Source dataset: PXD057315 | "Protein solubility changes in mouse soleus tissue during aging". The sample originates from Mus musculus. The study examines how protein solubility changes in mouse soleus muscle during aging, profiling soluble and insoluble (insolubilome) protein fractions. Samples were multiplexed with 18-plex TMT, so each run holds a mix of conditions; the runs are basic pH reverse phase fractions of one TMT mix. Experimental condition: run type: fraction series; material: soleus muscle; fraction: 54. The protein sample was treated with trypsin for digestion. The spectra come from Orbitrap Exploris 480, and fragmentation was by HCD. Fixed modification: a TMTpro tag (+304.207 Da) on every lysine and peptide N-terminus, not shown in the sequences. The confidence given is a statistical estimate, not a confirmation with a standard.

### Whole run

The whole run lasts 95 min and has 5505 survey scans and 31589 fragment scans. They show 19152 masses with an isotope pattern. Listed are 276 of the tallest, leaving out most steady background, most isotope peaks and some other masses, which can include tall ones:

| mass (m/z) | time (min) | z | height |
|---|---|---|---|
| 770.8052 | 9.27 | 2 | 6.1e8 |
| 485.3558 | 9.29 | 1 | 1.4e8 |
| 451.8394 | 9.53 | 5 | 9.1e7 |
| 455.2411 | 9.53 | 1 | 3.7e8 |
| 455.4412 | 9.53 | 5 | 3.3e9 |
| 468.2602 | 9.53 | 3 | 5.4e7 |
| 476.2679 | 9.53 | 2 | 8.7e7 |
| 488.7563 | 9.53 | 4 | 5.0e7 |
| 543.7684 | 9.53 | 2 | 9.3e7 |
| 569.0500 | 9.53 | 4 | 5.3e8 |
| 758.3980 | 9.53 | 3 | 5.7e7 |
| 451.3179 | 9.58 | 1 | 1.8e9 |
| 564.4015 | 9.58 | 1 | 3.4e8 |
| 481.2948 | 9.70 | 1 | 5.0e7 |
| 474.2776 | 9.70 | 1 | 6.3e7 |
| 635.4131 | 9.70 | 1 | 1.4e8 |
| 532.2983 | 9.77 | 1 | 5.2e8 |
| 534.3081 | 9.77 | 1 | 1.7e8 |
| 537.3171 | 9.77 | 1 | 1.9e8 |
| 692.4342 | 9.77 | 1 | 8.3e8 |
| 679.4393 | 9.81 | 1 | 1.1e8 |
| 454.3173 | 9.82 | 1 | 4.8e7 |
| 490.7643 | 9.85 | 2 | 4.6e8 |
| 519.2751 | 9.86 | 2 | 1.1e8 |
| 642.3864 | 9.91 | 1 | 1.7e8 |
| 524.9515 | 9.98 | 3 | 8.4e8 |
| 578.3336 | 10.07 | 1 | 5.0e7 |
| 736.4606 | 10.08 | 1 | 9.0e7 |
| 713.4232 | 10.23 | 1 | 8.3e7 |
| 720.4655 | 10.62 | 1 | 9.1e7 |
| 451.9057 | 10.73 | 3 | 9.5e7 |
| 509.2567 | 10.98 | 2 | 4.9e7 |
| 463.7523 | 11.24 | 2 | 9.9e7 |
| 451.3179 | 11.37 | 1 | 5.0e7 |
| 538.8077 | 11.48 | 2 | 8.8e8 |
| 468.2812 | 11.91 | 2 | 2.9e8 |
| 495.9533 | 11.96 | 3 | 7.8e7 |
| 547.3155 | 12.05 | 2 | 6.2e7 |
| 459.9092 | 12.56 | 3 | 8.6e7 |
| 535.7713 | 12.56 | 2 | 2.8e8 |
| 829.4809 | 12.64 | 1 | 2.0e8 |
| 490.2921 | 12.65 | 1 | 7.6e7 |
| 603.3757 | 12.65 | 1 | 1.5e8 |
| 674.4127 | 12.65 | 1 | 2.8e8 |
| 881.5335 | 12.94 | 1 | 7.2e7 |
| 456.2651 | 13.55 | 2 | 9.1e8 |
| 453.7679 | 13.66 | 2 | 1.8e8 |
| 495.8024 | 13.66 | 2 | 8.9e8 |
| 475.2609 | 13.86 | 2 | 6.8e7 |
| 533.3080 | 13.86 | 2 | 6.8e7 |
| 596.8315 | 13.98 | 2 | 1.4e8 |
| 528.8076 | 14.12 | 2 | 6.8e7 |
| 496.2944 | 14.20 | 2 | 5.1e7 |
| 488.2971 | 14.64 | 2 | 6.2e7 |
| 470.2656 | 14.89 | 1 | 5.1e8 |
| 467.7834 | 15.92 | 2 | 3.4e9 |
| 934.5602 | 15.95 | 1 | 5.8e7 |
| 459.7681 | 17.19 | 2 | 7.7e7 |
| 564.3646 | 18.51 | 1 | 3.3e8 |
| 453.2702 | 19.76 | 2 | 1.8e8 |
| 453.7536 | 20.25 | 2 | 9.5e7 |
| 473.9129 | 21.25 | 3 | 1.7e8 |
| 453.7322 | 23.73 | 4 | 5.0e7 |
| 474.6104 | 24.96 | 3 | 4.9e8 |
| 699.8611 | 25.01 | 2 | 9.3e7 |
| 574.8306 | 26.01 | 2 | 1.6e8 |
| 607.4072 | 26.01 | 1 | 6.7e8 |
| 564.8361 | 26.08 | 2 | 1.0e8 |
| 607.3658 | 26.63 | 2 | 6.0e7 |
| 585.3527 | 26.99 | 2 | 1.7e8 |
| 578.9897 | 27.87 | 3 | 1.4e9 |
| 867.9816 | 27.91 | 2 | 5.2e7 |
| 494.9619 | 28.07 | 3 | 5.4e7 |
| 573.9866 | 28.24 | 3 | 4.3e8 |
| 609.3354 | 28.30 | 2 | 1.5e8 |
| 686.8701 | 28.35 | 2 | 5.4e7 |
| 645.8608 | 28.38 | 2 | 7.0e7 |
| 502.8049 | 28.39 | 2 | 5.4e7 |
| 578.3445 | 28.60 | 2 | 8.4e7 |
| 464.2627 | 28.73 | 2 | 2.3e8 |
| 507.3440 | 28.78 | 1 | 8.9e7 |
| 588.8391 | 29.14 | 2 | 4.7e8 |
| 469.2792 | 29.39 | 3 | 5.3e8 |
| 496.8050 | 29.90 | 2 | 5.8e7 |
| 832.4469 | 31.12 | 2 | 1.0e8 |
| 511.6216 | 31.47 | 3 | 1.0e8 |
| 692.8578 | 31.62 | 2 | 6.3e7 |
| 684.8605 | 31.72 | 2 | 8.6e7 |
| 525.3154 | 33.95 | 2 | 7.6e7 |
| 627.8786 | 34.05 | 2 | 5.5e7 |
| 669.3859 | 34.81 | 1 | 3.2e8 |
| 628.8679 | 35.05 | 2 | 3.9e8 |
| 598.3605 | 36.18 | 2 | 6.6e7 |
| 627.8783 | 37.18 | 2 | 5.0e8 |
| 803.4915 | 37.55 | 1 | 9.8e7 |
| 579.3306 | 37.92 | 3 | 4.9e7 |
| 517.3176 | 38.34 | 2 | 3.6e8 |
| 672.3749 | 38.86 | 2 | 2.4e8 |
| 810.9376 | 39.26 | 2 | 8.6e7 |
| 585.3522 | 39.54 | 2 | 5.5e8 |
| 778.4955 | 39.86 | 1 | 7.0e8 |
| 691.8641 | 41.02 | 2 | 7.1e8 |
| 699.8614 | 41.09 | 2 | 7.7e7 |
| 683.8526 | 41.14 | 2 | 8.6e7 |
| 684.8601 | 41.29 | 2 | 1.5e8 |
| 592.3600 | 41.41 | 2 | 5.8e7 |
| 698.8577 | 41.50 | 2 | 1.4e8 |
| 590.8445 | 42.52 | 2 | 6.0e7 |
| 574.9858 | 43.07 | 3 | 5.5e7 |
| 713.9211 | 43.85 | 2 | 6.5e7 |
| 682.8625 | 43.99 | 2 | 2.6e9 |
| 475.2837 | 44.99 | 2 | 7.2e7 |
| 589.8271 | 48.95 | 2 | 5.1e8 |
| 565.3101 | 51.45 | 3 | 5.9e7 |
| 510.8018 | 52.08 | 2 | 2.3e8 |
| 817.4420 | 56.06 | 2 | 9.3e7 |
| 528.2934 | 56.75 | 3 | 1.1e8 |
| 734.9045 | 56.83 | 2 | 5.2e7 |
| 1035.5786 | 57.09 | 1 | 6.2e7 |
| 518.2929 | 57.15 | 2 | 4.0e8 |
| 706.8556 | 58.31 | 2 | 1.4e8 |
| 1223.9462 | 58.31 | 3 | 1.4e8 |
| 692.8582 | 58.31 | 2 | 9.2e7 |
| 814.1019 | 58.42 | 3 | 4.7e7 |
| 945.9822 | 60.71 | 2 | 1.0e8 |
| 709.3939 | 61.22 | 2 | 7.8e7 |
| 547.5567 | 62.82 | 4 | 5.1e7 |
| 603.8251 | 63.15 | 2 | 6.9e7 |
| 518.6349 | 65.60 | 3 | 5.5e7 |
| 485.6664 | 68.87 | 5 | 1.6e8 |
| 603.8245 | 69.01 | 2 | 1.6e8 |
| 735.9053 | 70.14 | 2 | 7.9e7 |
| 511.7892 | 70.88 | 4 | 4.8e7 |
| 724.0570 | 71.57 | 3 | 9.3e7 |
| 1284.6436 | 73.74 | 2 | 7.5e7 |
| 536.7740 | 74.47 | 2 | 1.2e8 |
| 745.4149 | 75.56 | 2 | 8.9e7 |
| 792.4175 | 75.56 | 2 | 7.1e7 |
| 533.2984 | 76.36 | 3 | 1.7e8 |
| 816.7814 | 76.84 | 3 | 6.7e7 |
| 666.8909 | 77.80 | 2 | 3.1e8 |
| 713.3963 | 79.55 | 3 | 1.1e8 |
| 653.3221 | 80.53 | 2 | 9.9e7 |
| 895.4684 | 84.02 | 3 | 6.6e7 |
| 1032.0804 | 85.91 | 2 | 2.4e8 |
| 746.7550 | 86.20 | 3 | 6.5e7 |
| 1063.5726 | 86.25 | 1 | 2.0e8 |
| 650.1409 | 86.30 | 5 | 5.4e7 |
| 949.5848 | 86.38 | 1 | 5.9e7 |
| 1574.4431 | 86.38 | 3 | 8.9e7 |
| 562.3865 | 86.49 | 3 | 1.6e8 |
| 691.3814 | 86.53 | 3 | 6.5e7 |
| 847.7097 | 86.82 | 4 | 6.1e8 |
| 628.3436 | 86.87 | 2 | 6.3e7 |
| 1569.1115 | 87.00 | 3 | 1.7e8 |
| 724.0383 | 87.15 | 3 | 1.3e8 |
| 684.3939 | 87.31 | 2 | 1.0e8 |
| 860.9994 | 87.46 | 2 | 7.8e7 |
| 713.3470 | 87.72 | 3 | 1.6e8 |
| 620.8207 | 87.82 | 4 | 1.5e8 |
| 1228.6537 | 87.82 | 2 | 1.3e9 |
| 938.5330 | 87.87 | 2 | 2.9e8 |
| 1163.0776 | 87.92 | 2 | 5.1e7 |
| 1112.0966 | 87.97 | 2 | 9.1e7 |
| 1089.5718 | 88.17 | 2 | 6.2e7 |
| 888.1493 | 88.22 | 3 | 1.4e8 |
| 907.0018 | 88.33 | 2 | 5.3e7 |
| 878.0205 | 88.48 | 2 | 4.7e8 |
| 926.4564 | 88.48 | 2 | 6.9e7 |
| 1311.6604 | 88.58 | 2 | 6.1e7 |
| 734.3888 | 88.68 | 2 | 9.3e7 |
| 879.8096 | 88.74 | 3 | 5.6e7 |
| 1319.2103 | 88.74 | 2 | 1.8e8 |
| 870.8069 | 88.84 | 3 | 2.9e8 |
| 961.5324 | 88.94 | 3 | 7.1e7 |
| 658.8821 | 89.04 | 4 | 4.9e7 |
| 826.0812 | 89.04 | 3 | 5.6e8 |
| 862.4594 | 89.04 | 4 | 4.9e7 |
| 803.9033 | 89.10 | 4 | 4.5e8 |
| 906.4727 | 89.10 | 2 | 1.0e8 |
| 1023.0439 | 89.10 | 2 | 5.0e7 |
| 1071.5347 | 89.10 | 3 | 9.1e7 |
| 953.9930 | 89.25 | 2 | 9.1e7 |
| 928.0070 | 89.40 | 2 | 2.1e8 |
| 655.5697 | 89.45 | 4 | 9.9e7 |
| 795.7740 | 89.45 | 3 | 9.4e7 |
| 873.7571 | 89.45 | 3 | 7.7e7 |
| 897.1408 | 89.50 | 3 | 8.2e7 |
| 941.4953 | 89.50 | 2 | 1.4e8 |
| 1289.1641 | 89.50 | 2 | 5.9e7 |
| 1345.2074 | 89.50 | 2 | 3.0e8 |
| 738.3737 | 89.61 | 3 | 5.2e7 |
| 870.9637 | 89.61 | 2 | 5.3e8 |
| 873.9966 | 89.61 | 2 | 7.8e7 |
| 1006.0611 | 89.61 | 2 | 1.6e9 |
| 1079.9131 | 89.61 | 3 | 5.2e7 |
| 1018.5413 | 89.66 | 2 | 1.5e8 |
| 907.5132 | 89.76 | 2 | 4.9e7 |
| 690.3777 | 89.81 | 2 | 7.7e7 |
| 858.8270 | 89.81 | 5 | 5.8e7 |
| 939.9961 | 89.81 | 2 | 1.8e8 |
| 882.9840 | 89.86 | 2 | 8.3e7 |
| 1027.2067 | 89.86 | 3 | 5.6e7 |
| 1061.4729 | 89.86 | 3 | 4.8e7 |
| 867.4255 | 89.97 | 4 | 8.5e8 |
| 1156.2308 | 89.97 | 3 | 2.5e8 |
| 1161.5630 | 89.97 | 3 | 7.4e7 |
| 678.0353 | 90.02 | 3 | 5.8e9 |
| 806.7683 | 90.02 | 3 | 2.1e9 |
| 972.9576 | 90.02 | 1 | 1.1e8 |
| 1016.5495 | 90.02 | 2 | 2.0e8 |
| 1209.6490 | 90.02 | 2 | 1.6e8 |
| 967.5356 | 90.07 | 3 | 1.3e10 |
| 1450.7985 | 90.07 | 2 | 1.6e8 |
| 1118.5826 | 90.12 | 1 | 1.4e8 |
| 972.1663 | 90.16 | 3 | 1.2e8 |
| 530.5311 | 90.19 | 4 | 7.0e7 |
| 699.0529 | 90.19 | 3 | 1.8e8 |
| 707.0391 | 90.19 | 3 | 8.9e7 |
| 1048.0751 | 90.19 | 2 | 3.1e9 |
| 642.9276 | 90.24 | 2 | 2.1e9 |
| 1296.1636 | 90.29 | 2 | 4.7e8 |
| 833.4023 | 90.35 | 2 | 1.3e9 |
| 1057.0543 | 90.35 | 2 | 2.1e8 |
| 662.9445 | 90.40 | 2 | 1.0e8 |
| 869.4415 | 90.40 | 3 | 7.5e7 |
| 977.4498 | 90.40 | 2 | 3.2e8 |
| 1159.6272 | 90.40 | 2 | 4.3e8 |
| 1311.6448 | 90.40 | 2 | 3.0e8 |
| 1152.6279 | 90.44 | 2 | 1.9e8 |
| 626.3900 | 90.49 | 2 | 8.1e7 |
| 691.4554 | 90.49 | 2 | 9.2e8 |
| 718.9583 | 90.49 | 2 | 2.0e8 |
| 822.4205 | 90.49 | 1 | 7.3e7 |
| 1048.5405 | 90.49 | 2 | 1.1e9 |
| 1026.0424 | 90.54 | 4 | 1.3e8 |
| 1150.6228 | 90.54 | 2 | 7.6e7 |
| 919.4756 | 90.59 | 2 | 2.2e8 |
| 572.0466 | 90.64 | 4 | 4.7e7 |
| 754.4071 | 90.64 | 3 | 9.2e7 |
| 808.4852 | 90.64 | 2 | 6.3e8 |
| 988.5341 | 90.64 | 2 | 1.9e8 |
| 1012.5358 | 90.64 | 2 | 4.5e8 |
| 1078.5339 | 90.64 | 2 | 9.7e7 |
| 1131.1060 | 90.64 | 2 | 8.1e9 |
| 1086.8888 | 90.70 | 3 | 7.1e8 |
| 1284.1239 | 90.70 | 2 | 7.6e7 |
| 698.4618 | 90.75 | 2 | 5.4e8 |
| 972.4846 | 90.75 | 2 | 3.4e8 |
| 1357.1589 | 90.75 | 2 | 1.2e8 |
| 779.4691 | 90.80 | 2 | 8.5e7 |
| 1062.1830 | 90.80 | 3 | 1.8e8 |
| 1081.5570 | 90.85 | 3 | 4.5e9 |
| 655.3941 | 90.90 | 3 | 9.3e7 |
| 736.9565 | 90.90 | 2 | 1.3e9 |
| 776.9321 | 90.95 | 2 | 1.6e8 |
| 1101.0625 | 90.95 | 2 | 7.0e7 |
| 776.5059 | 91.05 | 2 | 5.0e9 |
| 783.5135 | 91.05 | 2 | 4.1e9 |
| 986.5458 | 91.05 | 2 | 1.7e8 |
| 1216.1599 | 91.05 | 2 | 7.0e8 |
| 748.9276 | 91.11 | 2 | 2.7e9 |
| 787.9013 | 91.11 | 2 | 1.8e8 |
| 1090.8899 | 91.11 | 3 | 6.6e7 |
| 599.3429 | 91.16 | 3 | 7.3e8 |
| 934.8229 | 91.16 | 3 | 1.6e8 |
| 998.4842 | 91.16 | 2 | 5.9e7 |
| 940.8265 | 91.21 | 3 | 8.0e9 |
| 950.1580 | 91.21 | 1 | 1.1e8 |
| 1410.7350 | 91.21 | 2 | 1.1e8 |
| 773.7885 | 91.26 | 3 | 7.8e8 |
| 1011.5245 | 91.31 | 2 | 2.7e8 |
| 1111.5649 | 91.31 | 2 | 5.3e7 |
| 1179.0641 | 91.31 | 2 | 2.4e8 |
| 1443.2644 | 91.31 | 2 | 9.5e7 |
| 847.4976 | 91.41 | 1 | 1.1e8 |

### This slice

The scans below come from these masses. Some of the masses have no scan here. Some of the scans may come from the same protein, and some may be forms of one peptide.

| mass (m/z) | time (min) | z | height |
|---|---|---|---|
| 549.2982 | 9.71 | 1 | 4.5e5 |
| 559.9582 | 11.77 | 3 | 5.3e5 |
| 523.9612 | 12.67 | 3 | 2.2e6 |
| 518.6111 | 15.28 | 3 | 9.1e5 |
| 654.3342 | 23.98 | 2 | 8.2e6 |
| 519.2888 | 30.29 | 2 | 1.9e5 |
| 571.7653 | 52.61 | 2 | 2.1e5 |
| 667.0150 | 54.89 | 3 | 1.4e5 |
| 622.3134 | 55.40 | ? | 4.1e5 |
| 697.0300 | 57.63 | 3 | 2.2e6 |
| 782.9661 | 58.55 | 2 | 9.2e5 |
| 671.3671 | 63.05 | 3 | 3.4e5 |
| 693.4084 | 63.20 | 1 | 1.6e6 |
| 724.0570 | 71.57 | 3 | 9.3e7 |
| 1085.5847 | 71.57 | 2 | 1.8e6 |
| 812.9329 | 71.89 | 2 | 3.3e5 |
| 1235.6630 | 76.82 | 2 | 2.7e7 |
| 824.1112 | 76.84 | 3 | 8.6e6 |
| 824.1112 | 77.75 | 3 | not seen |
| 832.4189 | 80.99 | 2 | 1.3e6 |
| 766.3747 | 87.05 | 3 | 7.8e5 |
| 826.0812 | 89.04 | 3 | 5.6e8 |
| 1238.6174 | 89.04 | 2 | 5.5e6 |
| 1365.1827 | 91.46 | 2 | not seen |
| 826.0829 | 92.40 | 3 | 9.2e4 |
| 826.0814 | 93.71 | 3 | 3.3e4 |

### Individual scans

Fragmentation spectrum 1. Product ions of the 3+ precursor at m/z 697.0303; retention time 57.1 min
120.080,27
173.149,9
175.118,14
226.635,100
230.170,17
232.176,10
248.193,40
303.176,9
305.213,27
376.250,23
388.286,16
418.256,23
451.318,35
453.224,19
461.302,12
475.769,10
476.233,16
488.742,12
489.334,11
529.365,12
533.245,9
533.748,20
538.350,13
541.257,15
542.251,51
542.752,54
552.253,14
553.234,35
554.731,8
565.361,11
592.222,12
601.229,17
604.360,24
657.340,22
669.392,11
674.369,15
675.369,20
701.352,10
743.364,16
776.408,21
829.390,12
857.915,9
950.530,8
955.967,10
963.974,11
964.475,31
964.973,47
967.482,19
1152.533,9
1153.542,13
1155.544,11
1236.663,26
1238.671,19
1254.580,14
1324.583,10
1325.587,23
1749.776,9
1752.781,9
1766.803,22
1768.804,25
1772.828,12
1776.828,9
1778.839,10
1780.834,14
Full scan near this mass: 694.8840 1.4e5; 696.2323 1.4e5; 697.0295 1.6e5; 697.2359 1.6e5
Rank 1: ALDGDFSEDNRNK 99%
Source protein: Talin-2 (Tln2, Q71LX4)
Ions assigned: y_1 at 451.318, y_2 at 565.361, y_4++ at 418.256, y_5 at 950.530, y_5++ at 475.769, y_8++ at 657.340, y_10++ at 743.364, b_1 at 376.250, b_2 at 489.334, b_3 at 604.360, b_5 at 776.408, b_9 at 1254.580, immonium F at 120.080, whole tag at 305.213

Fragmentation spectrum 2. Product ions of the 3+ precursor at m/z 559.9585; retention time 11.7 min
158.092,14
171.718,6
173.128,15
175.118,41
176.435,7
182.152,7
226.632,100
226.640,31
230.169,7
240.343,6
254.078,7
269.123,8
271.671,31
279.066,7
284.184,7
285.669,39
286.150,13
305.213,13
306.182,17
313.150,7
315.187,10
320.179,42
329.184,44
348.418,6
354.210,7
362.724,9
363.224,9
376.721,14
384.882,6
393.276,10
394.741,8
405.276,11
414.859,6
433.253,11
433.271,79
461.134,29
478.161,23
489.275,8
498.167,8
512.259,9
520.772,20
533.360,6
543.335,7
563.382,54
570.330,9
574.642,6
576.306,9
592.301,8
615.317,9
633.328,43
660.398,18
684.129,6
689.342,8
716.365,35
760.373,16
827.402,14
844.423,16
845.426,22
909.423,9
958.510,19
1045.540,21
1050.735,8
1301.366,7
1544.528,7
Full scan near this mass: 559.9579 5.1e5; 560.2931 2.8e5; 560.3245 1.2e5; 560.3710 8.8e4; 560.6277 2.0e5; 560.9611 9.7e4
Rank 1: QHSLQM[+15.9949]GSSVQR 99%
Source protein: Myomesin-3 (Myom3, A2ABU4)
Ions assigned: y_1 at 175.118, y_4 at 489.275, y_5 at 576.306, y_6 at 633.328, b_1 at 433.271, b_2 at 570.330, b_2++ at 285.669, b_3++ at 329.184, b_6 at 1045.540, y_1-NH3 at 158.092, y_2-NH3 at 286.150, y_6-H2O at 615.317, y_7-CH4SO at 716.365, y_8-CH4SO at 844.423, b_3-H2O++ at 320.179, b_4-H2O++ at 376.721, a_1 at 405.276, whole tag at 305.213

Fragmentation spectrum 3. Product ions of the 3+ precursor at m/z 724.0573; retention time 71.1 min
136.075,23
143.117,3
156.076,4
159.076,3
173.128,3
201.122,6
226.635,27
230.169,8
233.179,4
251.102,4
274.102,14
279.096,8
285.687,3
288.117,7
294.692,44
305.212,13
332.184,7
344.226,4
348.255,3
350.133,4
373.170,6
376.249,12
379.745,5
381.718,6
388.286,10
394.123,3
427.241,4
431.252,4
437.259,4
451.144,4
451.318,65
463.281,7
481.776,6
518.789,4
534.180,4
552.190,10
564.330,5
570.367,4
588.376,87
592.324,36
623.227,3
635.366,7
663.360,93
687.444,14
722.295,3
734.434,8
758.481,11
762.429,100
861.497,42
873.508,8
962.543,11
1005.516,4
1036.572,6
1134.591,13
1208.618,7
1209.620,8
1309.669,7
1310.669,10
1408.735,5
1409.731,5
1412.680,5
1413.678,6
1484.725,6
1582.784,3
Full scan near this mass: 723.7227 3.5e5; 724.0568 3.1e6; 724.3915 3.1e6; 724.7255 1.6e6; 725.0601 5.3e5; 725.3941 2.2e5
Rank 1: ASEAVVTGDYDAVHK 99%
Source protein: Myomesin-3 (Myom3, A2ABU4)
Ions assigned: y_1 at 451.318, y_2 at 588.376, y_2++ at 294.692, y_3 at 687.444, y_3++ at 344.226, y_4 at 758.481, y_4++ at 379.745, y_5 at 873.508, y_5++ at 437.259, y_6 at 1036.572, y_6++ at 518.789, y_8 at 1208.618, y_9 at 1309.669, y_10 at 1408.735, b_1 at 376.249, b_2 at 463.281, b_3 at 592.324, b_4 at 663.360, b_5 at 762.429, b_6 at 861.497, b_7 at 962.543, b_9 at 1134.591, b_11 at 1412.680, b_13 at 1582.784, y_2-H2O at 570.367, a_1 at 348.255, a_3 at 564.330, a_4 at 635.366, a_5 at 734.434, int TG at 159.076, int VT-CO at 173.128, int VT at 201.122, int DY-CO at 251.102, int TGD at 274.102, int DY at 279.096, int SEA at 288.117, int YDA at 350.133, int VTGD at 373.170, int DYD at 394.123, int GDYD at 451.144, immonium Y at 136.075, whole tag at 305.212, y_8 isotope at 1209.620, y_9 isotope at 1310.669, y_10 isotope at 1409.731, b_11 isotope at 1413.678

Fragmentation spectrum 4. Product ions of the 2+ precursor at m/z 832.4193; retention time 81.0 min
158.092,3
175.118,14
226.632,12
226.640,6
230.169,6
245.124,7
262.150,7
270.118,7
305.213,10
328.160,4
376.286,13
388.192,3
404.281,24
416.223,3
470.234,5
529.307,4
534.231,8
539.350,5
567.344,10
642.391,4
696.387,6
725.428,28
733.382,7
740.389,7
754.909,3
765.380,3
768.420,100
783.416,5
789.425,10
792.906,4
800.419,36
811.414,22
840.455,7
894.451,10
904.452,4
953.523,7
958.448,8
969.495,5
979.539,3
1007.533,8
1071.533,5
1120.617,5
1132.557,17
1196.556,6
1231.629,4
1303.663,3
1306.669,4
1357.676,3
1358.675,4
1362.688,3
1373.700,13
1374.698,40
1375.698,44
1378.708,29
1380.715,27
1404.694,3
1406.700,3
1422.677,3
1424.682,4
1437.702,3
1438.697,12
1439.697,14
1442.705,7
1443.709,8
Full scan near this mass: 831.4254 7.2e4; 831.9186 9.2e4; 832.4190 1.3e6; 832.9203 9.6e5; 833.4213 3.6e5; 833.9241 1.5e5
Rank 1: VYEDM[+15.9949]ILAM[+15.9949]SR 99%
Source protein: Myomesin 2 (Myom2, Q14BI5)
Ions assigned: y_1 at 175.118, y_2 at 262.150, b_1 at 404.281, b_2 at 567.344, b_3 at 696.387, b_4 at 811.414, b_5 at 958.448, b_6 at 1071.533, y_1-NH3 at 158.092, y_2-NH3 at 245.124, y_4-CH4SO at 416.223, y_5-CH4SO at 529.307, y_6-CH4SO at 642.391, y_7-CH4SO at 789.425, y_8-CH4SO at 904.452, y_10-CH4SO at 1196.556, b_5-CH4SO at 894.451, b_6-CH4SO at 1007.533, b_7-CH4SO at 1120.617, a_1 at 376.286, a_2 at 539.350, a_4 at 783.416, precursor-CH4SO++ at 800.419, whole tag at 305.213

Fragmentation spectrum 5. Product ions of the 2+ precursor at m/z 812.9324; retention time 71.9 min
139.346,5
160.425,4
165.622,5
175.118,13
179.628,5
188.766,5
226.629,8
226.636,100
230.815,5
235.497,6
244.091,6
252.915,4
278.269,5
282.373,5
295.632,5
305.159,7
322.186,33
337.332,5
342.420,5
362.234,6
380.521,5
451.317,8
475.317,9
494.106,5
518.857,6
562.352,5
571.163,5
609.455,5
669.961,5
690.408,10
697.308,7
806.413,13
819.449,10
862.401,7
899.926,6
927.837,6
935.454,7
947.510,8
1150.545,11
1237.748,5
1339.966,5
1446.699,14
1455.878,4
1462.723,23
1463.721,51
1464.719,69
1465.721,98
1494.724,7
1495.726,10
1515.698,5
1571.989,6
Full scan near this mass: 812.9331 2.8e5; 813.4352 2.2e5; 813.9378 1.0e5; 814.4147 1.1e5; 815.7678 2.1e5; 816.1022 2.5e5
Rank 1: GLSQEQLNEFR 99%
Source protein: Alpha-actinin-3 (Actn3, O88990)
Ions assigned: y_1 at 175.118, y_2 at 322.186, y_6 at 806.413, y_7 at 935.454, y_9 at 1150.545, b_1 at 362.234, b_2 at 475.317, b_3 at 562.352, b_4 at 690.408, b_5 at 819.449, b_6 at 947.510, y_2-NH3 at 305.159

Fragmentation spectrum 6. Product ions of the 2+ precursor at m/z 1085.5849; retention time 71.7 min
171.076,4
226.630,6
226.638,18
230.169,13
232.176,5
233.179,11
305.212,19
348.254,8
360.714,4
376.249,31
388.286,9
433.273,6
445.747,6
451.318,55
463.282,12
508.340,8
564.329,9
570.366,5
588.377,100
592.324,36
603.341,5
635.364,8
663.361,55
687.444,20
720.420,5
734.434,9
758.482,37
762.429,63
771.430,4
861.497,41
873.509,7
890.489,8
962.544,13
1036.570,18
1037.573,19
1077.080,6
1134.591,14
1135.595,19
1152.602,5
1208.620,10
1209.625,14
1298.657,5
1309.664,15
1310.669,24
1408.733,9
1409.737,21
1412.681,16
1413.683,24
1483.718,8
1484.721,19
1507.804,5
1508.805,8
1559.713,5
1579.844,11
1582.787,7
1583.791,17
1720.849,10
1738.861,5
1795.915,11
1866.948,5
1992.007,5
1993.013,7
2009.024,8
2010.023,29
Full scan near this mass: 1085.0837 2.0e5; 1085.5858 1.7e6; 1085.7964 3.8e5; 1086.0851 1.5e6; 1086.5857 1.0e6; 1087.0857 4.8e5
The same neutral mass as scan 3, at another charge. The peaks in common include that scan's y_2, y_3, y_4, y_5, y_6, y_8, y_9 and y_10.
Rank 1: ASEAVVTGDYDAVHK 99%
Source protein: Myomesin-3 (Myom3, A2ABU4)
Ions assigned: y_1 at 451.318, y_2 at 588.377, y_3 at 687.444, y_4 at 758.482, y_5 at 873.509, y_6 at 1036.570, y_8 at 1208.620, y_9 at 1309.664, y_10 at 1408.733, y_11 at 1507.804, b_1 at 376.249, b_2 at 463.282, b_3 at 592.324, b_4 at 663.361, b_5 at 762.429, b_6 at 861.497, b_7 at 962.544, b_9 at 1134.591, b_11 at 1412.681, b_12 at 1483.718, b_13 at 1582.787, y_2-H2O at 570.366, a_1 at 348.254, a_3 at 564.329, a_4 at 635.364, a_5 at 734.434, whole tag at 305.212, y_6 isotope at 1037.573, b_9 isotope at 1135.595, y_8 isotope at 1209.625, y_9 isotope at 1310.669, b_11 isotope at 1413.683, y_11 isotope at 1508.805

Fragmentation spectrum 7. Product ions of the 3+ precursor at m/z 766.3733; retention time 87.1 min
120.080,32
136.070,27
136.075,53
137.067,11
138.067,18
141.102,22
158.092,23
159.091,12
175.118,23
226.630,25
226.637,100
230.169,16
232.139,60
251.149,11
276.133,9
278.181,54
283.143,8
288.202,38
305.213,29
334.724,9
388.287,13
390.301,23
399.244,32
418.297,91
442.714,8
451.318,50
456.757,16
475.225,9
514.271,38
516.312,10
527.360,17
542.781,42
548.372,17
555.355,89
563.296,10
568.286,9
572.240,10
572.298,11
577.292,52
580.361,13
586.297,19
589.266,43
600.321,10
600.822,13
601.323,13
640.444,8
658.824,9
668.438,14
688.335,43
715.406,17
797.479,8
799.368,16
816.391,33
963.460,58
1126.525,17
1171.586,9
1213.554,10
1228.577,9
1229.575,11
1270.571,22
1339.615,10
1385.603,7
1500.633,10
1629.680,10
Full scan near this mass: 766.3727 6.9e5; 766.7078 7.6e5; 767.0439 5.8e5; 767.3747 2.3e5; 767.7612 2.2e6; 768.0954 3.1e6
Rank 1: IHIEDDGSYFQVNQDGR 99%
Source protein: Cytosolic iron-sulfur assembly component 3 (Ciao3, Q7TMW6)
Ions assigned: y_1 at 175.118, y_2 at 232.139, y_4 at 475.225, y_5 at 589.266, y_6 at 688.335, y_7 at 816.391, y_8 at 963.460, y_9 at 1126.525, y_10 at 1213.554, y_11 at 1270.571, y_12 at 1385.603, y_13 at 1500.633, y_14 at 1629.680, b_1 at 418.297, b_2 at 555.355, b_2++ at 278.181, b_3 at 668.438, b_3++ at 334.724, b_4 at 797.479, b_4++ at 399.244, b_5++ at 456.757, b_6++ at 514.271, b_7++ at 542.781, b_8 at 1171.586, b_8++ at 586.297, y_1-NH3 at 158.092, y_5-NH3 at 572.240, y_7-NH3 at 799.368, b_8-H2O++ at 577.292, b_9-H2O++ at 658.824, a_1 at 390.301, a_2 at 527.360, a_3 at 640.444, int HI at 251.149, int FQ at 276.133, immonium F at 120.080, immonium Y at 136.075, whole tag at 305.213

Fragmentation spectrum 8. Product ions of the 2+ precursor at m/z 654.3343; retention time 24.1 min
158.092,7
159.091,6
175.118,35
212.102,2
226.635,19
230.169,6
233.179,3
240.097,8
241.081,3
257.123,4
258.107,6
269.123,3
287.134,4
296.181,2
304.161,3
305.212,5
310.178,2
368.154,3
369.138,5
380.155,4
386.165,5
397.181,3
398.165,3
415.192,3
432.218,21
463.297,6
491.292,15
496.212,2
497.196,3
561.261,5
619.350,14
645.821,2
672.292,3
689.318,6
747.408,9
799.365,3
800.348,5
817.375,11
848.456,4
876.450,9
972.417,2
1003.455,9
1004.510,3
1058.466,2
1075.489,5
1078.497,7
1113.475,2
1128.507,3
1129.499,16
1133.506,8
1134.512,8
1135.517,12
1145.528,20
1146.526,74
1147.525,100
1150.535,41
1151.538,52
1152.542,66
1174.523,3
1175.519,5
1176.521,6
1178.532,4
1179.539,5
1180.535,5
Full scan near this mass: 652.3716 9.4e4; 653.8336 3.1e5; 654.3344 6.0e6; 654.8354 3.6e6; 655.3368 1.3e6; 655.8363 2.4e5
Rank 1: WQQEQER 99%
Source protein: LIM and calponin homology domains 1 (Limch1, A0A571BG24)
Ions assigned: y_1 at 175.118, y_2 at 304.161, y_3 at 432.218, y_4 at 561.261, y_5 at 689.318, y_6 at 817.375, b_1 at 491.292, b_2 at 619.350, b_3 at 747.408, b_4 at 876.450, b_5 at 1004.510, y_1-NH3 at 158.092, y_2-NH3 at 287.134, y_3-NH3 at 415.192, y_5-NH3 at 672.292, y_6-H2O at 799.365, y_6-NH3 at 800.348, a_1 at 463.297, a_4 at 848.456, precursor-NH3++ at 645.821, int QQE-H2O at 368.154, int QQE at 386.165, immonium W at 159.091, whole tag at 305.212

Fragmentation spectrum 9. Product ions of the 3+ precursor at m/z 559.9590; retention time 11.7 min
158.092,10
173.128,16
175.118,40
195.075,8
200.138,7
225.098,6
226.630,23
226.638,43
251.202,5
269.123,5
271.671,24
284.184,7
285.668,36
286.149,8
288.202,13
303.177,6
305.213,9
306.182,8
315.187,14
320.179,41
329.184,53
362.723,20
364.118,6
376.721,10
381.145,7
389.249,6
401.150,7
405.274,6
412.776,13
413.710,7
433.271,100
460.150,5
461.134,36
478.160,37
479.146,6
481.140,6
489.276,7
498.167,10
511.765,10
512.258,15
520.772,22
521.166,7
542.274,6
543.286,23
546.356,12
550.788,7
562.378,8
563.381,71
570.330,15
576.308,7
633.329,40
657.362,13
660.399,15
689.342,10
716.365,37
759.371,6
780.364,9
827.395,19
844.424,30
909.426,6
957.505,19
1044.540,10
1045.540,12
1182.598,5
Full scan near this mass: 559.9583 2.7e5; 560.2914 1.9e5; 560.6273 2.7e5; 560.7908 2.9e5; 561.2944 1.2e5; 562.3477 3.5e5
Same precursor as scan 2 and at about the same time. Recurring here: scan 2's b_2, b_2++, b_3++, b_6, y_1, y_4, y_5 and y_6.
Rank 1: QHSLQM[+15.9949]GSSVQR 99%
Source protein: Myomesin-3 (Myom3, A2ABU4)
Ions assigned: y_1 at 175.118, y_2 at 303.177, y_4 at 489.276, y_5 at 576.308, y_6 at 633.329, y_7 at 780.364, b_1 at 433.271, b_2 at 570.330, b_2++ at 285.668, b_3 at 657.362, b_3++ at 329.184, b_6 at 1045.540, y_1-NH3 at 158.092, y_2-NH3 at 286.149, y_7-CH4SO at 716.365, y_8-CH4SO at 844.424, y_9-CH4SO at 957.505, y_10-CH4SO at 1044.540, b_3-H2O++ at 320.179, b_4-H2O++ at 376.721, a_1 at 405.274, whole tag at 305.213

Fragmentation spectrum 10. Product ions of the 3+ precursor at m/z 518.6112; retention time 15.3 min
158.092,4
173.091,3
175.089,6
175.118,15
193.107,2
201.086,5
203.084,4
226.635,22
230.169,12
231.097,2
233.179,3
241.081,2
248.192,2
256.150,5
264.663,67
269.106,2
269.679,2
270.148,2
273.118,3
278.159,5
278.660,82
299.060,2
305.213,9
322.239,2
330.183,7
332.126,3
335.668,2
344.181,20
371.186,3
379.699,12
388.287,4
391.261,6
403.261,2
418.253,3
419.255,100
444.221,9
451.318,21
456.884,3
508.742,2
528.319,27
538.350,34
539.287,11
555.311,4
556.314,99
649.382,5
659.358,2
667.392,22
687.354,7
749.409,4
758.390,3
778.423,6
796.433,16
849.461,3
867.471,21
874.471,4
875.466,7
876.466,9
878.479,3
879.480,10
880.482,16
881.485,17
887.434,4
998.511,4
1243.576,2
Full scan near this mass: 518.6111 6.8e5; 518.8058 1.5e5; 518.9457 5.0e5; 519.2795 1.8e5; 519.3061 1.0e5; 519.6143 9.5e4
Rank 1: NHMAEESK 99%
Source protein: Cdc42-interacting protein 4 (Trip10, Q8CJ53)
Ions assigned: y_1 at 451.318, y_2 at 538.350, y_2++ at 269.679, y_3 at 667.392, y_4 at 796.433, y_5 at 867.471, y_6 at 998.511, b_1 at 419.255, b_2 at 556.314, b_2++ at 278.660, b_3 at 687.354, b_3++ at 344.181, b_4 at 758.390, b_4++ at 379.699, b_5 at 887.434, b_5++ at 444.221, b_6++ at 508.742, y_3-H2O at 649.382, y_4-H2O at 778.423, y_5-H2O at 849.461, b_2-NH3 at 539.287, b_2-NH3++ at 270.148, b_3-NH3++ at 335.668, b_4-NH3++ at 371.186, a_1 at 391.261, a_2 at 528.319, a_3 at 659.358, int AE-CO at 173.091, int MA-CO at 175.089, int AE at 201.086, int MA at 203.084, int HM at 269.106, int MAE at 332.126, whole tag at 305.213

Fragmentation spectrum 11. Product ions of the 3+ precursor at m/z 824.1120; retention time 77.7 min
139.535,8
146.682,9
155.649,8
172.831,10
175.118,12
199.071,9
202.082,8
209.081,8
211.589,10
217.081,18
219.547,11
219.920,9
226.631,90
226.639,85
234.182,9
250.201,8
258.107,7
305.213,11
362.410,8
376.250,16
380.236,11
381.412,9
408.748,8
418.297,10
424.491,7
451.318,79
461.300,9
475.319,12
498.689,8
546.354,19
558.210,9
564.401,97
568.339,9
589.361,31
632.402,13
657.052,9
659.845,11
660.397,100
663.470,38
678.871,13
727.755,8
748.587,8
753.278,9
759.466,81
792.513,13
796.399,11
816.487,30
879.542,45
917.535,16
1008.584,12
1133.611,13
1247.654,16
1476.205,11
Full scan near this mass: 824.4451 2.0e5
Rank 1: AVNAVGTSENSQESEVIK 99%
Source protein: Myomesin 2 (Myom2, Q14BI5)
Ions assigned: y_1 at 451.318, y_2 at 564.401, y_3 at 663.470, y_4 at 792.513, y_5 at 879.542, y_6 at 1008.584, b_1 at 376.250, b_2 at 475.319, b_3 at 589.361, b_4 at 660.397, b_5 at 759.466, b_6 at 816.487, b_7 at 917.535, b_9 at 1133.611, b_10 at 1247.654, a_4 at 632.402, int SE-H2O at 199.071, int NS at 202.082, int SE at 217.081, int QE at 258.107, whole tag at 305.213

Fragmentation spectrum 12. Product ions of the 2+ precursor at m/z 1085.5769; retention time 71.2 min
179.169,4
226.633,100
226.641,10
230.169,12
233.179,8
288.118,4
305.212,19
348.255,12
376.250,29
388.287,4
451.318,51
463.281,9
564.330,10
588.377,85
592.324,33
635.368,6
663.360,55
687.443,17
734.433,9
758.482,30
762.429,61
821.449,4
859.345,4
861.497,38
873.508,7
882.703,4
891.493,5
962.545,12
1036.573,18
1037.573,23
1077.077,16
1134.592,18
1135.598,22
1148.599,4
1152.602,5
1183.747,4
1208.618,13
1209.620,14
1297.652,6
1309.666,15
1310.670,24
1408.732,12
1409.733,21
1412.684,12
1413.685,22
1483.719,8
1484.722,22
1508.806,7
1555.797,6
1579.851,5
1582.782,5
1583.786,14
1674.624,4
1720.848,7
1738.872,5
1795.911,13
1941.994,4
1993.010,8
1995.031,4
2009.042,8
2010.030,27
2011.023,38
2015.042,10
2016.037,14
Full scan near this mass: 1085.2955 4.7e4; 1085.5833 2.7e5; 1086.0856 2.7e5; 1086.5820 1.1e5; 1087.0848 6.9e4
The same neutral mass as scan 3, in a different charge state and at about the same time. The peaks in common include scan 3's y_2, y_3, y_4, y_5, y_6, y_8, y_9 and y_10.
Rank 1: ASEAVVTGDYDAVHK 99%
Source protein: Myomesin-3 (Myom3, A2ABU4)
Ions assigned: y_1 at 451.318, y_2 at 588.377, y_3 at 687.443, y_4 at 758.482, y_5 at 873.508, y_6 at 1036.573, y_8 at 1208.618, y_9 at 1309.666, y_10 at 1408.732, b_1 at 376.250, b_2 at 463.281, b_3 at 592.324, b_4 at 663.360, b_5 at 762.429, b_6 at 861.497, b_7 at 962.545, b_9 at 1134.592, b_10 at 1297.652, b_11 at 1412.684, b_12 at 1483.719, b_13 at 1582.782, a_1 at 348.255, a_3 at 564.330, a_4 at 635.368, a_5 at 734.433, precursor-NH3++ at 1077.077, int SEA at 288.118, whole tag at 305.212, y_6 isotope at 1037.573, b_9 isotope at 1135.598, y_8 isotope at 1209.620, y_9 isotope at 1310.670, y_10 isotope at 1409.733

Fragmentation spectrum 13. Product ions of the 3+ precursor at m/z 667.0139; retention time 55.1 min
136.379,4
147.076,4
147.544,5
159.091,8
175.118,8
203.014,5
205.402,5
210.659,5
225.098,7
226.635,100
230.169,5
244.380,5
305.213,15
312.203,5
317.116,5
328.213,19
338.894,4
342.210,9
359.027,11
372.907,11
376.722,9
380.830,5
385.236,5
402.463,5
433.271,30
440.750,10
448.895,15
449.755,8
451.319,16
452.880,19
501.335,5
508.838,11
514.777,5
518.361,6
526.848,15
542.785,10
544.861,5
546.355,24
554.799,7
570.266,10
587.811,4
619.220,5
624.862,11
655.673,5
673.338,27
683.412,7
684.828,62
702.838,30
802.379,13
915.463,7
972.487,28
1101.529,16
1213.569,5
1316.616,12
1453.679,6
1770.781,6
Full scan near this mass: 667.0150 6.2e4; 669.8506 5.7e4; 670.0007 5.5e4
Rank 1: QLHSQEGIEPSWQR 99%
Source protein: Ubiquitin domain-containing protein 1 (Ubtd1, Q91WB7)
Ions assigned: y_1 at 175.118, y_5 at 673.338, y_6 at 802.379, y_7 at 915.463, y_8 at 972.487, y_9 at 1101.529, y_11 at 1316.616, y_12 at 1453.679, b_1 at 433.271, b_2 at 546.355, b_3 at 683.412, b_3++ at 342.210, b_5++ at 449.755, b_7++ at 542.785, b_4-H2O++ at 376.722, b_5-H2O++ at 440.750, a_2 at 518.361, immonium W at 159.091, whole tag at 305.213

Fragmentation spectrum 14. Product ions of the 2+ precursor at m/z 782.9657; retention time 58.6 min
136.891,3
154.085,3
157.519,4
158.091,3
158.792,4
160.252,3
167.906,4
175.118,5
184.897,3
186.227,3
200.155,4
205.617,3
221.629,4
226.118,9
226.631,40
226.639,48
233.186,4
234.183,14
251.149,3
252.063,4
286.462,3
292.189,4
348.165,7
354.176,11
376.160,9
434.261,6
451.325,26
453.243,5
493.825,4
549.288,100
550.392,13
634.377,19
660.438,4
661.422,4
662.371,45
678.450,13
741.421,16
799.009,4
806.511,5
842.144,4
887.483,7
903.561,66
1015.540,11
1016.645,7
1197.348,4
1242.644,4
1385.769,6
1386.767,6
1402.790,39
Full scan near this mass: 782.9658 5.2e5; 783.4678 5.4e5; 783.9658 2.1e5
Rank 1: EDIPQQVK 90%
Source protein: Seminal vesicle secretory protein 3A (Svs3a, F2Z472)
Ions assigned: y_1 at 451.325, y_2 at 550.392, y_3 at 678.450, y_4 at 806.511, y_5 at 903.561, y_6 at 1016.645, b_1 at 434.261, b_2 at 549.288, b_3 at 662.371, b_5 at 887.483, b_6 at 1015.540, y_3-H2O at 660.438, y_3-NH3 at 661.422, b_4-H2O at 741.421, a_3 at 634.377, int PQ at 226.118, int PQQ at 354.176

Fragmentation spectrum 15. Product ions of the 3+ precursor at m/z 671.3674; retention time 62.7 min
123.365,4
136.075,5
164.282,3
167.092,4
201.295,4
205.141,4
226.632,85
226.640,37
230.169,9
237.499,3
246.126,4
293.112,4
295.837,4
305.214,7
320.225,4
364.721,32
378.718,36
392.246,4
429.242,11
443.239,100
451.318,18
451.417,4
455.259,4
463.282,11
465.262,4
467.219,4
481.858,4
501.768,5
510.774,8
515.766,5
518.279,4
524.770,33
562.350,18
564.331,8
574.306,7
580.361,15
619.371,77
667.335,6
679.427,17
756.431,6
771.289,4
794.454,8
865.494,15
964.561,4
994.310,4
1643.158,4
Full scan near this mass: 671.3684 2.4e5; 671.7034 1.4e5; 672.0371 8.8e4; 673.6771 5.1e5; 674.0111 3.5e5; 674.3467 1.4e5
Rank 1: SAVGHEYVADVEK 99%
Source protein: Hematopoietic lineage cell-specific protein (Hcls1, P49710)
Ions assigned: y_1 at 451.318, y_2 at 580.361, y_3 at 679.427, y_4 at 794.454, y_5 at 865.494, y_6 at 964.561, b_1 at 392.246, b_2 at 463.282, b_3 at 562.350, b_4 at 619.371, b_5 at 756.431, b_5++ at 378.718, b_6++ at 443.239, b_7++ at 524.770, b_8++ at 574.306, b_10++ at 667.335, b_7-H2O++ at 515.766, int EY at 293.112, immonium Y at 136.075, whole tag at 305.214

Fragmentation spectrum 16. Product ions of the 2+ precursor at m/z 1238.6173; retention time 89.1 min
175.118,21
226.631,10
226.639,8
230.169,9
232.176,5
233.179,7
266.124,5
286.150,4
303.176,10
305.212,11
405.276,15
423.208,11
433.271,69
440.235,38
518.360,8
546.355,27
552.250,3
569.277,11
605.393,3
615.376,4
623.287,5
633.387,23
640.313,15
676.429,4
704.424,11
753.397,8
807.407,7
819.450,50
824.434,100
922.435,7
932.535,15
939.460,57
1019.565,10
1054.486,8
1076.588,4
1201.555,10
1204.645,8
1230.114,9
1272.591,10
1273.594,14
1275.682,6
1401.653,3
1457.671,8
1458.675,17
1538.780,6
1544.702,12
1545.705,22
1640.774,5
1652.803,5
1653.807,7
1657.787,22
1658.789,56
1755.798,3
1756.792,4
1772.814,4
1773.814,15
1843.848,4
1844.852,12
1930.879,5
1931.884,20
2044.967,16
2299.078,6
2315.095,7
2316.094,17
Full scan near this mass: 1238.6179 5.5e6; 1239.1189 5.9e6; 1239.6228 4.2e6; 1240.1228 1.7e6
Rank 1: QLSADLSGQAFDDALAEHQR 99%
Source protein: Myomesin-3 (Myom3, A2ABU4)
Ions assigned: y_1 at 175.118, y_2 at 303.176, y_3 at 440.235, y_4 at 569.277, y_5 at 640.313, y_6 at 753.397, y_7 at 824.434, y_8 at 939.460, y_9 at 1054.486, y_10 at 1201.555, y_11 at 1272.591, y_13 at 1457.671, y_14 at 1544.702, y_15 at 1657.787, y_16 at 1772.814, y_17 at 1843.848, y_17++ at 922.435, y_18 at 1930.879, b_1 at 433.271, b_2 at 546.355, b_3 at 633.387, b_4 at 704.424, b_5 at 819.450, b_6 at 932.535, b_7 at 1019.565, b_8 at 1076.588, b_9 at 1204.645, b_10 at 1275.682, b_13 at 1652.803, y_2-NH3 at 286.150, y_3-NH3 at 423.208, y_4-NH3 at 552.250, y_5-NH3 at 623.287, y_7-NH3 at 807.407, y_15-NH3 at 1640.774, y_16-NH3 at 1755.798, b_3-H2O at 615.376, a_1 at 405.276, a_2 at 518.360, a_3 at 605.393, a_4 at 676.429, precursor-NH3++ at 1230.114, int HQ at 266.124, whole tag at 305.212, y_11 isotope at 1273.594, y_14 isotope at 1545.705, b_13 isotope at 1653.807, y_16-NH3 isotope at 1756.792

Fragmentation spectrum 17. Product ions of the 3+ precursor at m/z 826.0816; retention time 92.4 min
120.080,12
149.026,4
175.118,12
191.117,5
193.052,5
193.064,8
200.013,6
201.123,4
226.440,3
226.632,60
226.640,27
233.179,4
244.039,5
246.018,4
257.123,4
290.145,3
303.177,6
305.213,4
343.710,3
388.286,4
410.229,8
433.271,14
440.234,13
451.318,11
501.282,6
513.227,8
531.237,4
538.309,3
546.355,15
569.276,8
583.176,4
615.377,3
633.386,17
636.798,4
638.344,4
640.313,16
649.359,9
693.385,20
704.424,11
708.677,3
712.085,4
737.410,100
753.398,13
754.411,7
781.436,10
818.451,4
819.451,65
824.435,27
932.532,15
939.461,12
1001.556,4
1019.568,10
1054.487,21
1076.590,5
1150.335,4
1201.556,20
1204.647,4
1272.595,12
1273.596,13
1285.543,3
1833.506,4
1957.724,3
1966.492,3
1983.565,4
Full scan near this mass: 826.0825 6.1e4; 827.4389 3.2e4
The same neutral mass as scan 16, in a different charge state, but 3 min later. The peaks in common include that scan's y_4, y_5, y_6, y_7, y_8, y_9, y_10 and y_11.
Rank 1: QLSADLSGQAFDDALAEHQR 99%
Source protein: Myomesin-3 (Myom3, A2ABU4)
Ions assigned: y_1 at 175.118, y_2 at 303.177, y_3 at 440.234, y_4 at 569.276, y_5 at 640.313, y_6 at 753.398, y_7 at 824.435, y_8 at 939.461, y_9 at 1054.487, y_10 at 1201.556, y_11 at 1272.595, y_11++ at 636.798, b_1 at 433.271, b_2 at 546.355, b_3 at 633.386, b_4 at 704.424, b_5 at 819.451, b_6 at 932.532, b_7 at 1019.568, b_8 at 1076.590, b_9 at 1204.647, b_3-H2O at 615.377, b_7-H2O at 1001.556, int LS at 201.123, int GQA at 257.123, immonium F at 120.080, whole tag at 305.213, y_11 isotope at 1273.596

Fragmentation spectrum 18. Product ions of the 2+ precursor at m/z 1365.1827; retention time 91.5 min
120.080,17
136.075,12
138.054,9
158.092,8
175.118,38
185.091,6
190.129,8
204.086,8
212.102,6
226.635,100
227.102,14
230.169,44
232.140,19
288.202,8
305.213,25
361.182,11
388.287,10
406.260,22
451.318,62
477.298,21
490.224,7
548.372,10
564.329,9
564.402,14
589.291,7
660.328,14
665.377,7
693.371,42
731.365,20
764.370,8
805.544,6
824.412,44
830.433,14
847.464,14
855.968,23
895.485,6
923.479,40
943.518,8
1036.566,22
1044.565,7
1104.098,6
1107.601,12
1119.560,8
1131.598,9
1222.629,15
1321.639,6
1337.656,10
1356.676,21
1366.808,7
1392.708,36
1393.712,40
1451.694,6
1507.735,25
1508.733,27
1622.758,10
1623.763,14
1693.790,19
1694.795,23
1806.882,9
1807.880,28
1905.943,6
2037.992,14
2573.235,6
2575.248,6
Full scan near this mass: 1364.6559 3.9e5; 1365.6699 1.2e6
Rank 1: TASEMVLADDNFSTIVAAVEEGR 99%
Source protein: Sarcoplasmic/endoplasmic reticulum calcium ATPase 1 (Atp2a1, Q8R429) (or a close relative)
Ions assigned: y_1 at 175.118, y_2 at 232.140, y_3 at 361.182, y_4 at 490.224, y_5 at 589.291, y_6 at 660.328, y_7 at 731.365, y_8 at 830.433, y_9 at 943.518, y_10 at 1044.565, y_11 at 1131.598, y_13 at 1392.708, y_14 at 1507.735, y_15 at 1622.758, y_16 at 1693.790, y_17 at 1806.882, y_18 at 1905.943, b_1 at 406.260, b_2 at 477.298, b_3 at 564.329, b_4 at 693.371, b_5 at 824.412, b_6 at 923.479, b_7 at 1036.566, b_8 at 1107.601, b_9 at 1222.629, b_10 at 1337.656, b_11 at 1451.694, y_1-NH3 at 158.092, a_4 at 665.377, a_6 at 895.485, precursor-NH3++ at 1356.676, immonium F at 120.080, whole tag at 305.213, y_13 isotope at 1393.712, y_14 isotope at 1508.733, y_15 isotope at 1623.763, y_16 isotope at 1694.795

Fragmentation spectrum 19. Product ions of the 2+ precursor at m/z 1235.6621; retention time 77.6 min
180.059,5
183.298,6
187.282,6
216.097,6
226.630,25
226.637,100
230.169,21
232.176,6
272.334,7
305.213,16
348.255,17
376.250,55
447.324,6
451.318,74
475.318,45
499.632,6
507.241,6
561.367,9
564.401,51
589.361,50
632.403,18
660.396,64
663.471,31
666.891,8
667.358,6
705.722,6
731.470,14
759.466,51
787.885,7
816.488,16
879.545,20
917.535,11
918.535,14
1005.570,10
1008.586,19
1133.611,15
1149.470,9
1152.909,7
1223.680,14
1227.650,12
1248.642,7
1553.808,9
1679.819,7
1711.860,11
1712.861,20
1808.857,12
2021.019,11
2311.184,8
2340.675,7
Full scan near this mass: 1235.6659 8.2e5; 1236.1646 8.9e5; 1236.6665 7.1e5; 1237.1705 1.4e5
The same neutral mass as scan 11, at another charge and at about the same time. The peaks in common include that scan's b_6, b_7, b_9, y_1, y_2, y_3, y_5 and y_6.
Rank 1: AVNAVGTSENSQESEVIK 99%
Source protein: Myomesin 2 (Myom2, Q14BI5)
Ions assigned: y_1 at 451.318, y_2 at 564.401, y_3 at 663.471, y_5 at 879.545, y_6 at 1008.586, y_8 at 1223.680, y_13 at 1711.860, b_1 at 376.250, b_2 at 475.318, b_3 at 589.361, b_4 at 660.396, b_5 at 759.466, b_6 at 816.488, b_7 at 917.535, b_9 at 1133.611, a_1 at 348.255, a_2 at 447.324, a_3 at 561.367, a_4 at 632.403, a_5 at 731.470, int SQ at 216.097, whole tag at 305.213, y_13 isotope at 1712.861

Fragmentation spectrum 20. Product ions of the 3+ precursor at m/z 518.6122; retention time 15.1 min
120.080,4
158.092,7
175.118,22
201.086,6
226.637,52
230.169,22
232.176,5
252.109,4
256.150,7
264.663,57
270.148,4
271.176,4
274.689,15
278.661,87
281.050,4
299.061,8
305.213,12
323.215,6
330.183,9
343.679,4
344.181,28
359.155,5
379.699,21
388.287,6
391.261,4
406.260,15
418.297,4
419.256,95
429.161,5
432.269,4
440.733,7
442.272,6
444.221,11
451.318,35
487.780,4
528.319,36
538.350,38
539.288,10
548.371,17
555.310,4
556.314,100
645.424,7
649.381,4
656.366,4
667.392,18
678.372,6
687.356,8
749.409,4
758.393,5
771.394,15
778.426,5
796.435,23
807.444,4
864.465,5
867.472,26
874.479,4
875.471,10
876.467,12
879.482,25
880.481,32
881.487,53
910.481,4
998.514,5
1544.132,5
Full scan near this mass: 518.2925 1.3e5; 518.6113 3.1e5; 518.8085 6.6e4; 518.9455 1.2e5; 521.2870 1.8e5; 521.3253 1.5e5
Same precursor as scan 10 and at about the same time. The peaks in common include scan 10's b_4++, b_5++, y_1, y_2, y_3, y_4, y_5 and y_6.
Rank 1: NHMAEESK 99%
Source protein: Cdc42-interacting protein 4 (Trip10, Q8CJ53)
Ions assigned: y_1 at 451.318, y_2 at 538.350, y_3 at 667.392, y_4 at 796.435, y_5 at 867.472, y_6 at 998.514, b_1 at 419.256, b_2 at 556.314, b_2++ at 278.661, b_3 at 687.356, b_3++ at 344.181, b_4 at 758.393, b_4++ at 379.699, b_5++ at 444.221, y_3-H2O at 649.381, y_4-H2O at 778.426, b_2-NH3 at 539.288, b_2-NH3++ at 270.148, a_1 at 391.261, a_2 at 528.319, int AE at 201.086, whole tag at 305.213

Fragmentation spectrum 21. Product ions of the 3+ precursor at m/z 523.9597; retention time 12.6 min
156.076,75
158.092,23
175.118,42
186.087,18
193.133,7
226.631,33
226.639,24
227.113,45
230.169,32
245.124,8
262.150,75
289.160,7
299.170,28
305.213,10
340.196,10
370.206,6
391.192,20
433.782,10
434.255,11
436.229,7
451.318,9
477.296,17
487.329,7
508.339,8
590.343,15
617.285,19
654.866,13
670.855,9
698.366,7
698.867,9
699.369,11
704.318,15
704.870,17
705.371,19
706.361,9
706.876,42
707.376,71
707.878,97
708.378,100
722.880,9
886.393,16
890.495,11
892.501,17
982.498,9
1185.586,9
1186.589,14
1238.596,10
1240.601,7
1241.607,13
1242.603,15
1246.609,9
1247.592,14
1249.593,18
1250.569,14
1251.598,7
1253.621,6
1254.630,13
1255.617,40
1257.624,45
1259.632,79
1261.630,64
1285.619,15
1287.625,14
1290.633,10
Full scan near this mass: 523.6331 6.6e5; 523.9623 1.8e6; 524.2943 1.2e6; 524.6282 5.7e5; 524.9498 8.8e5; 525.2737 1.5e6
Rank 1: EKSPEESR 99%
Source protein: Transport and Golgi organization protein 1 homolog (Mia3, Q8BI84)
Ions assigned: y_1 at 175.118, y_2 at 262.150, y_3 at 391.192, y_5 at 617.285, y_6 at 704.318, b_1 at 434.255, b_2++ at 433.782, b_3++ at 477.296, b_5++ at 590.343, b_6++ at 654.866, y_1-NH3 at 158.092, y_2-NH3 at 245.124, whole tag at 305.213

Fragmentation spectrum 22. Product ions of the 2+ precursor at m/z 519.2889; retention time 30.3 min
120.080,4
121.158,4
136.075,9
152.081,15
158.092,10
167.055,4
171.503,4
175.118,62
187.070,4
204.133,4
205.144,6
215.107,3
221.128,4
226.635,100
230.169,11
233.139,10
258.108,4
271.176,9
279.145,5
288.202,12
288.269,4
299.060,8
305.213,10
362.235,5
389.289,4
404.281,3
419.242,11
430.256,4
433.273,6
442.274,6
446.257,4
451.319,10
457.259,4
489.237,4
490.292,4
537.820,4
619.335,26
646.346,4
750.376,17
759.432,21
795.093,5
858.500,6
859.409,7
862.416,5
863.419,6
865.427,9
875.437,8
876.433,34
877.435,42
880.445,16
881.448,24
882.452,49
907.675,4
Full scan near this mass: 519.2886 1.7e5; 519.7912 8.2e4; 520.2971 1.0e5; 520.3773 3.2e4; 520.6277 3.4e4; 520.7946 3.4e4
Rank 1: GAGEMLR 99%
Source protein: Serine/threonine-protein kinase PRP4 homolog (Prp4k, Q61136)
Ions assigned: y_1 at 175.118, y_2 at 288.202, y_3 at 419.242, b_1 at 362.235, b_2 at 433.273, b_3 at 490.292, b_4 at 619.335, b_5 at 750.376, y_1-NH3 at 158.092, y_2-NH3 at 271.176, int AGE at 258.108, whole tag at 305.213

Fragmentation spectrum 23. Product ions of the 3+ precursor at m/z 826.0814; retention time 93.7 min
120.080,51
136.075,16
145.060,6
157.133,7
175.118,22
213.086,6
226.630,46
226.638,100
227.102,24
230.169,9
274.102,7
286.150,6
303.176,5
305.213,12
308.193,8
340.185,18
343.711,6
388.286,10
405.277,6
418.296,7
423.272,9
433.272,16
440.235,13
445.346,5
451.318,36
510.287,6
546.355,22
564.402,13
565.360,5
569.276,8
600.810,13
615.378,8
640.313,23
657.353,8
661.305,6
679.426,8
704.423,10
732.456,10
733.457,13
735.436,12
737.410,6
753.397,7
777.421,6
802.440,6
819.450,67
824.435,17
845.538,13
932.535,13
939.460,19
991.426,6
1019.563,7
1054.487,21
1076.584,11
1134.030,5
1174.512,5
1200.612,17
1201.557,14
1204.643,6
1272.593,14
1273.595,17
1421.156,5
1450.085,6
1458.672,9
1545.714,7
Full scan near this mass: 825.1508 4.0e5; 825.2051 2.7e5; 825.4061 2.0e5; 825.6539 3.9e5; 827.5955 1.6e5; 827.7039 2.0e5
Same precursor as scan 17. Recurring here: that scan's y_4, y_5, y_6, y_7, y_8, y_9, y_10 and y_11.
Rank 1: QLSADLSGQAFDDALAEHQR 99%
Source protein: Myomesin-3 (Myom3, A2ABU4)
Ions assigned: y_1 at 175.118, y_2 at 303.176, y_3 at 440.235, y_4 at 569.276, y_5 at 640.313, y_6 at 753.397, y_7 at 824.435, y_8 at 939.460, y_9 at 1054.487, y_10 at 1201.557, y_11 at 1272.593, b_1 at 433.272, b_2 at 546.355, b_4 at 704.423, b_5 at 819.450, b_6 at 932.535, b_7 at 1019.563, b_8 at 1076.584, b_9 at 1204.643, y_2-NH3 at 286.150, b_3-H2O at 615.378, a_1 at 405.277, int SG at 145.060, int SAD at 274.102, immonium F at 120.080, whole tag at 305.213, y_11 isotope at 1273.595

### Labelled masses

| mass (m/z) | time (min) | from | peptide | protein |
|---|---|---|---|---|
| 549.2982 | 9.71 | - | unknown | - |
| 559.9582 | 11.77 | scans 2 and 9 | QHSLQM[+15.9949]GSSVQR | Myom3 |
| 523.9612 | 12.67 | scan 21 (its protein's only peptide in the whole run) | EKSPEESR | Mia3 (rests on one peptide) |
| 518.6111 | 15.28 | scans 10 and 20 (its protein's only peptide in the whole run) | NHMAEESK | Trip10 (rests on one peptide) |
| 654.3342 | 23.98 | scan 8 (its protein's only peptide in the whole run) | WQQEQER | Limch1 (rests on one peptide) |
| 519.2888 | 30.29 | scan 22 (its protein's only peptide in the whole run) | GAGEMLR | Prp4k (rests on one peptide) |
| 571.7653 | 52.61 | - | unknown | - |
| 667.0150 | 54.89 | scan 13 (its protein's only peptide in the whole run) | QLHSQEGIEPSWQR | Ubtd1 (rests on one peptide) |
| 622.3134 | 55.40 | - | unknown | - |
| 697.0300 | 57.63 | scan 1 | ALDGDFSEDNRNK | Tln2 |
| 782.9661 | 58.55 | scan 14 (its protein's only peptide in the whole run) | EDIPQQVK | Svs3a (rests on one peptide) |
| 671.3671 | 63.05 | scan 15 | SAVGHEYVADVEK | Hcls1 |
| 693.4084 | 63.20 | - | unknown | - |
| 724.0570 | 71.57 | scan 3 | ASEAVVTGDYDAVHK | Myom3 |
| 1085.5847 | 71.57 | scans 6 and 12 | ASEAVVTGDYDAVHK | Myom3 |
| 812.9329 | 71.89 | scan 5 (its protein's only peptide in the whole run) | GLSQEQLNEFR | Actn3 (rests on one peptide) |
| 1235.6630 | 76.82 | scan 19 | AVNAVGTSENSQESEVIK | Myom2 |
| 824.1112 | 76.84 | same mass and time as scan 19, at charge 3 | AVNAVGTSENSQESEVIK | Myom2 |
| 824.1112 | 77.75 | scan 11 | AVNAVGTSENSQESEVIK | Myom2 |
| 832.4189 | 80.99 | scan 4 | VYEDM[+15.9949]ILAM[+15.9949]SR | Myom2 |
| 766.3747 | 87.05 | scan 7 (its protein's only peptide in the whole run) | IHIEDDGSYFQVNQDGR | Ciao3 (rests on one peptide) |
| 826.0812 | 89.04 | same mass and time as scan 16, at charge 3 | QLSADLSGQAFDDALAEHQR | Myom3 |
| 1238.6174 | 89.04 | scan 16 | QLSADLSGQAFDDALAEHQR | Myom3 |
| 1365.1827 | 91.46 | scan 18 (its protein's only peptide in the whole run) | TASEMVLADDNFSTIVAAVEEGR | Atp2a1 (or a close relative) (rests on one peptide) |
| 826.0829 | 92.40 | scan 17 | QLSADLSGQAFDDALAEHQR | Myom3 |
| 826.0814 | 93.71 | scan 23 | QLSADLSGQAFDDALAEHQR | Myom3 |

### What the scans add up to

- Scans 2, 3, 6, 9, 12, 16, 17 and 23: 3 peptides of Myomesin-3 (Myom3, A2ABU4). These scans cover residues 37-48, 462-476 and 1305-1324 of its 1439 residues.
- Scans 4, 11 and 19: 2 peptides of Myomesin 2 (Myom2, Q14BI5). These scans cover residues 686-703 and 1219-1229 of its 1463 residues.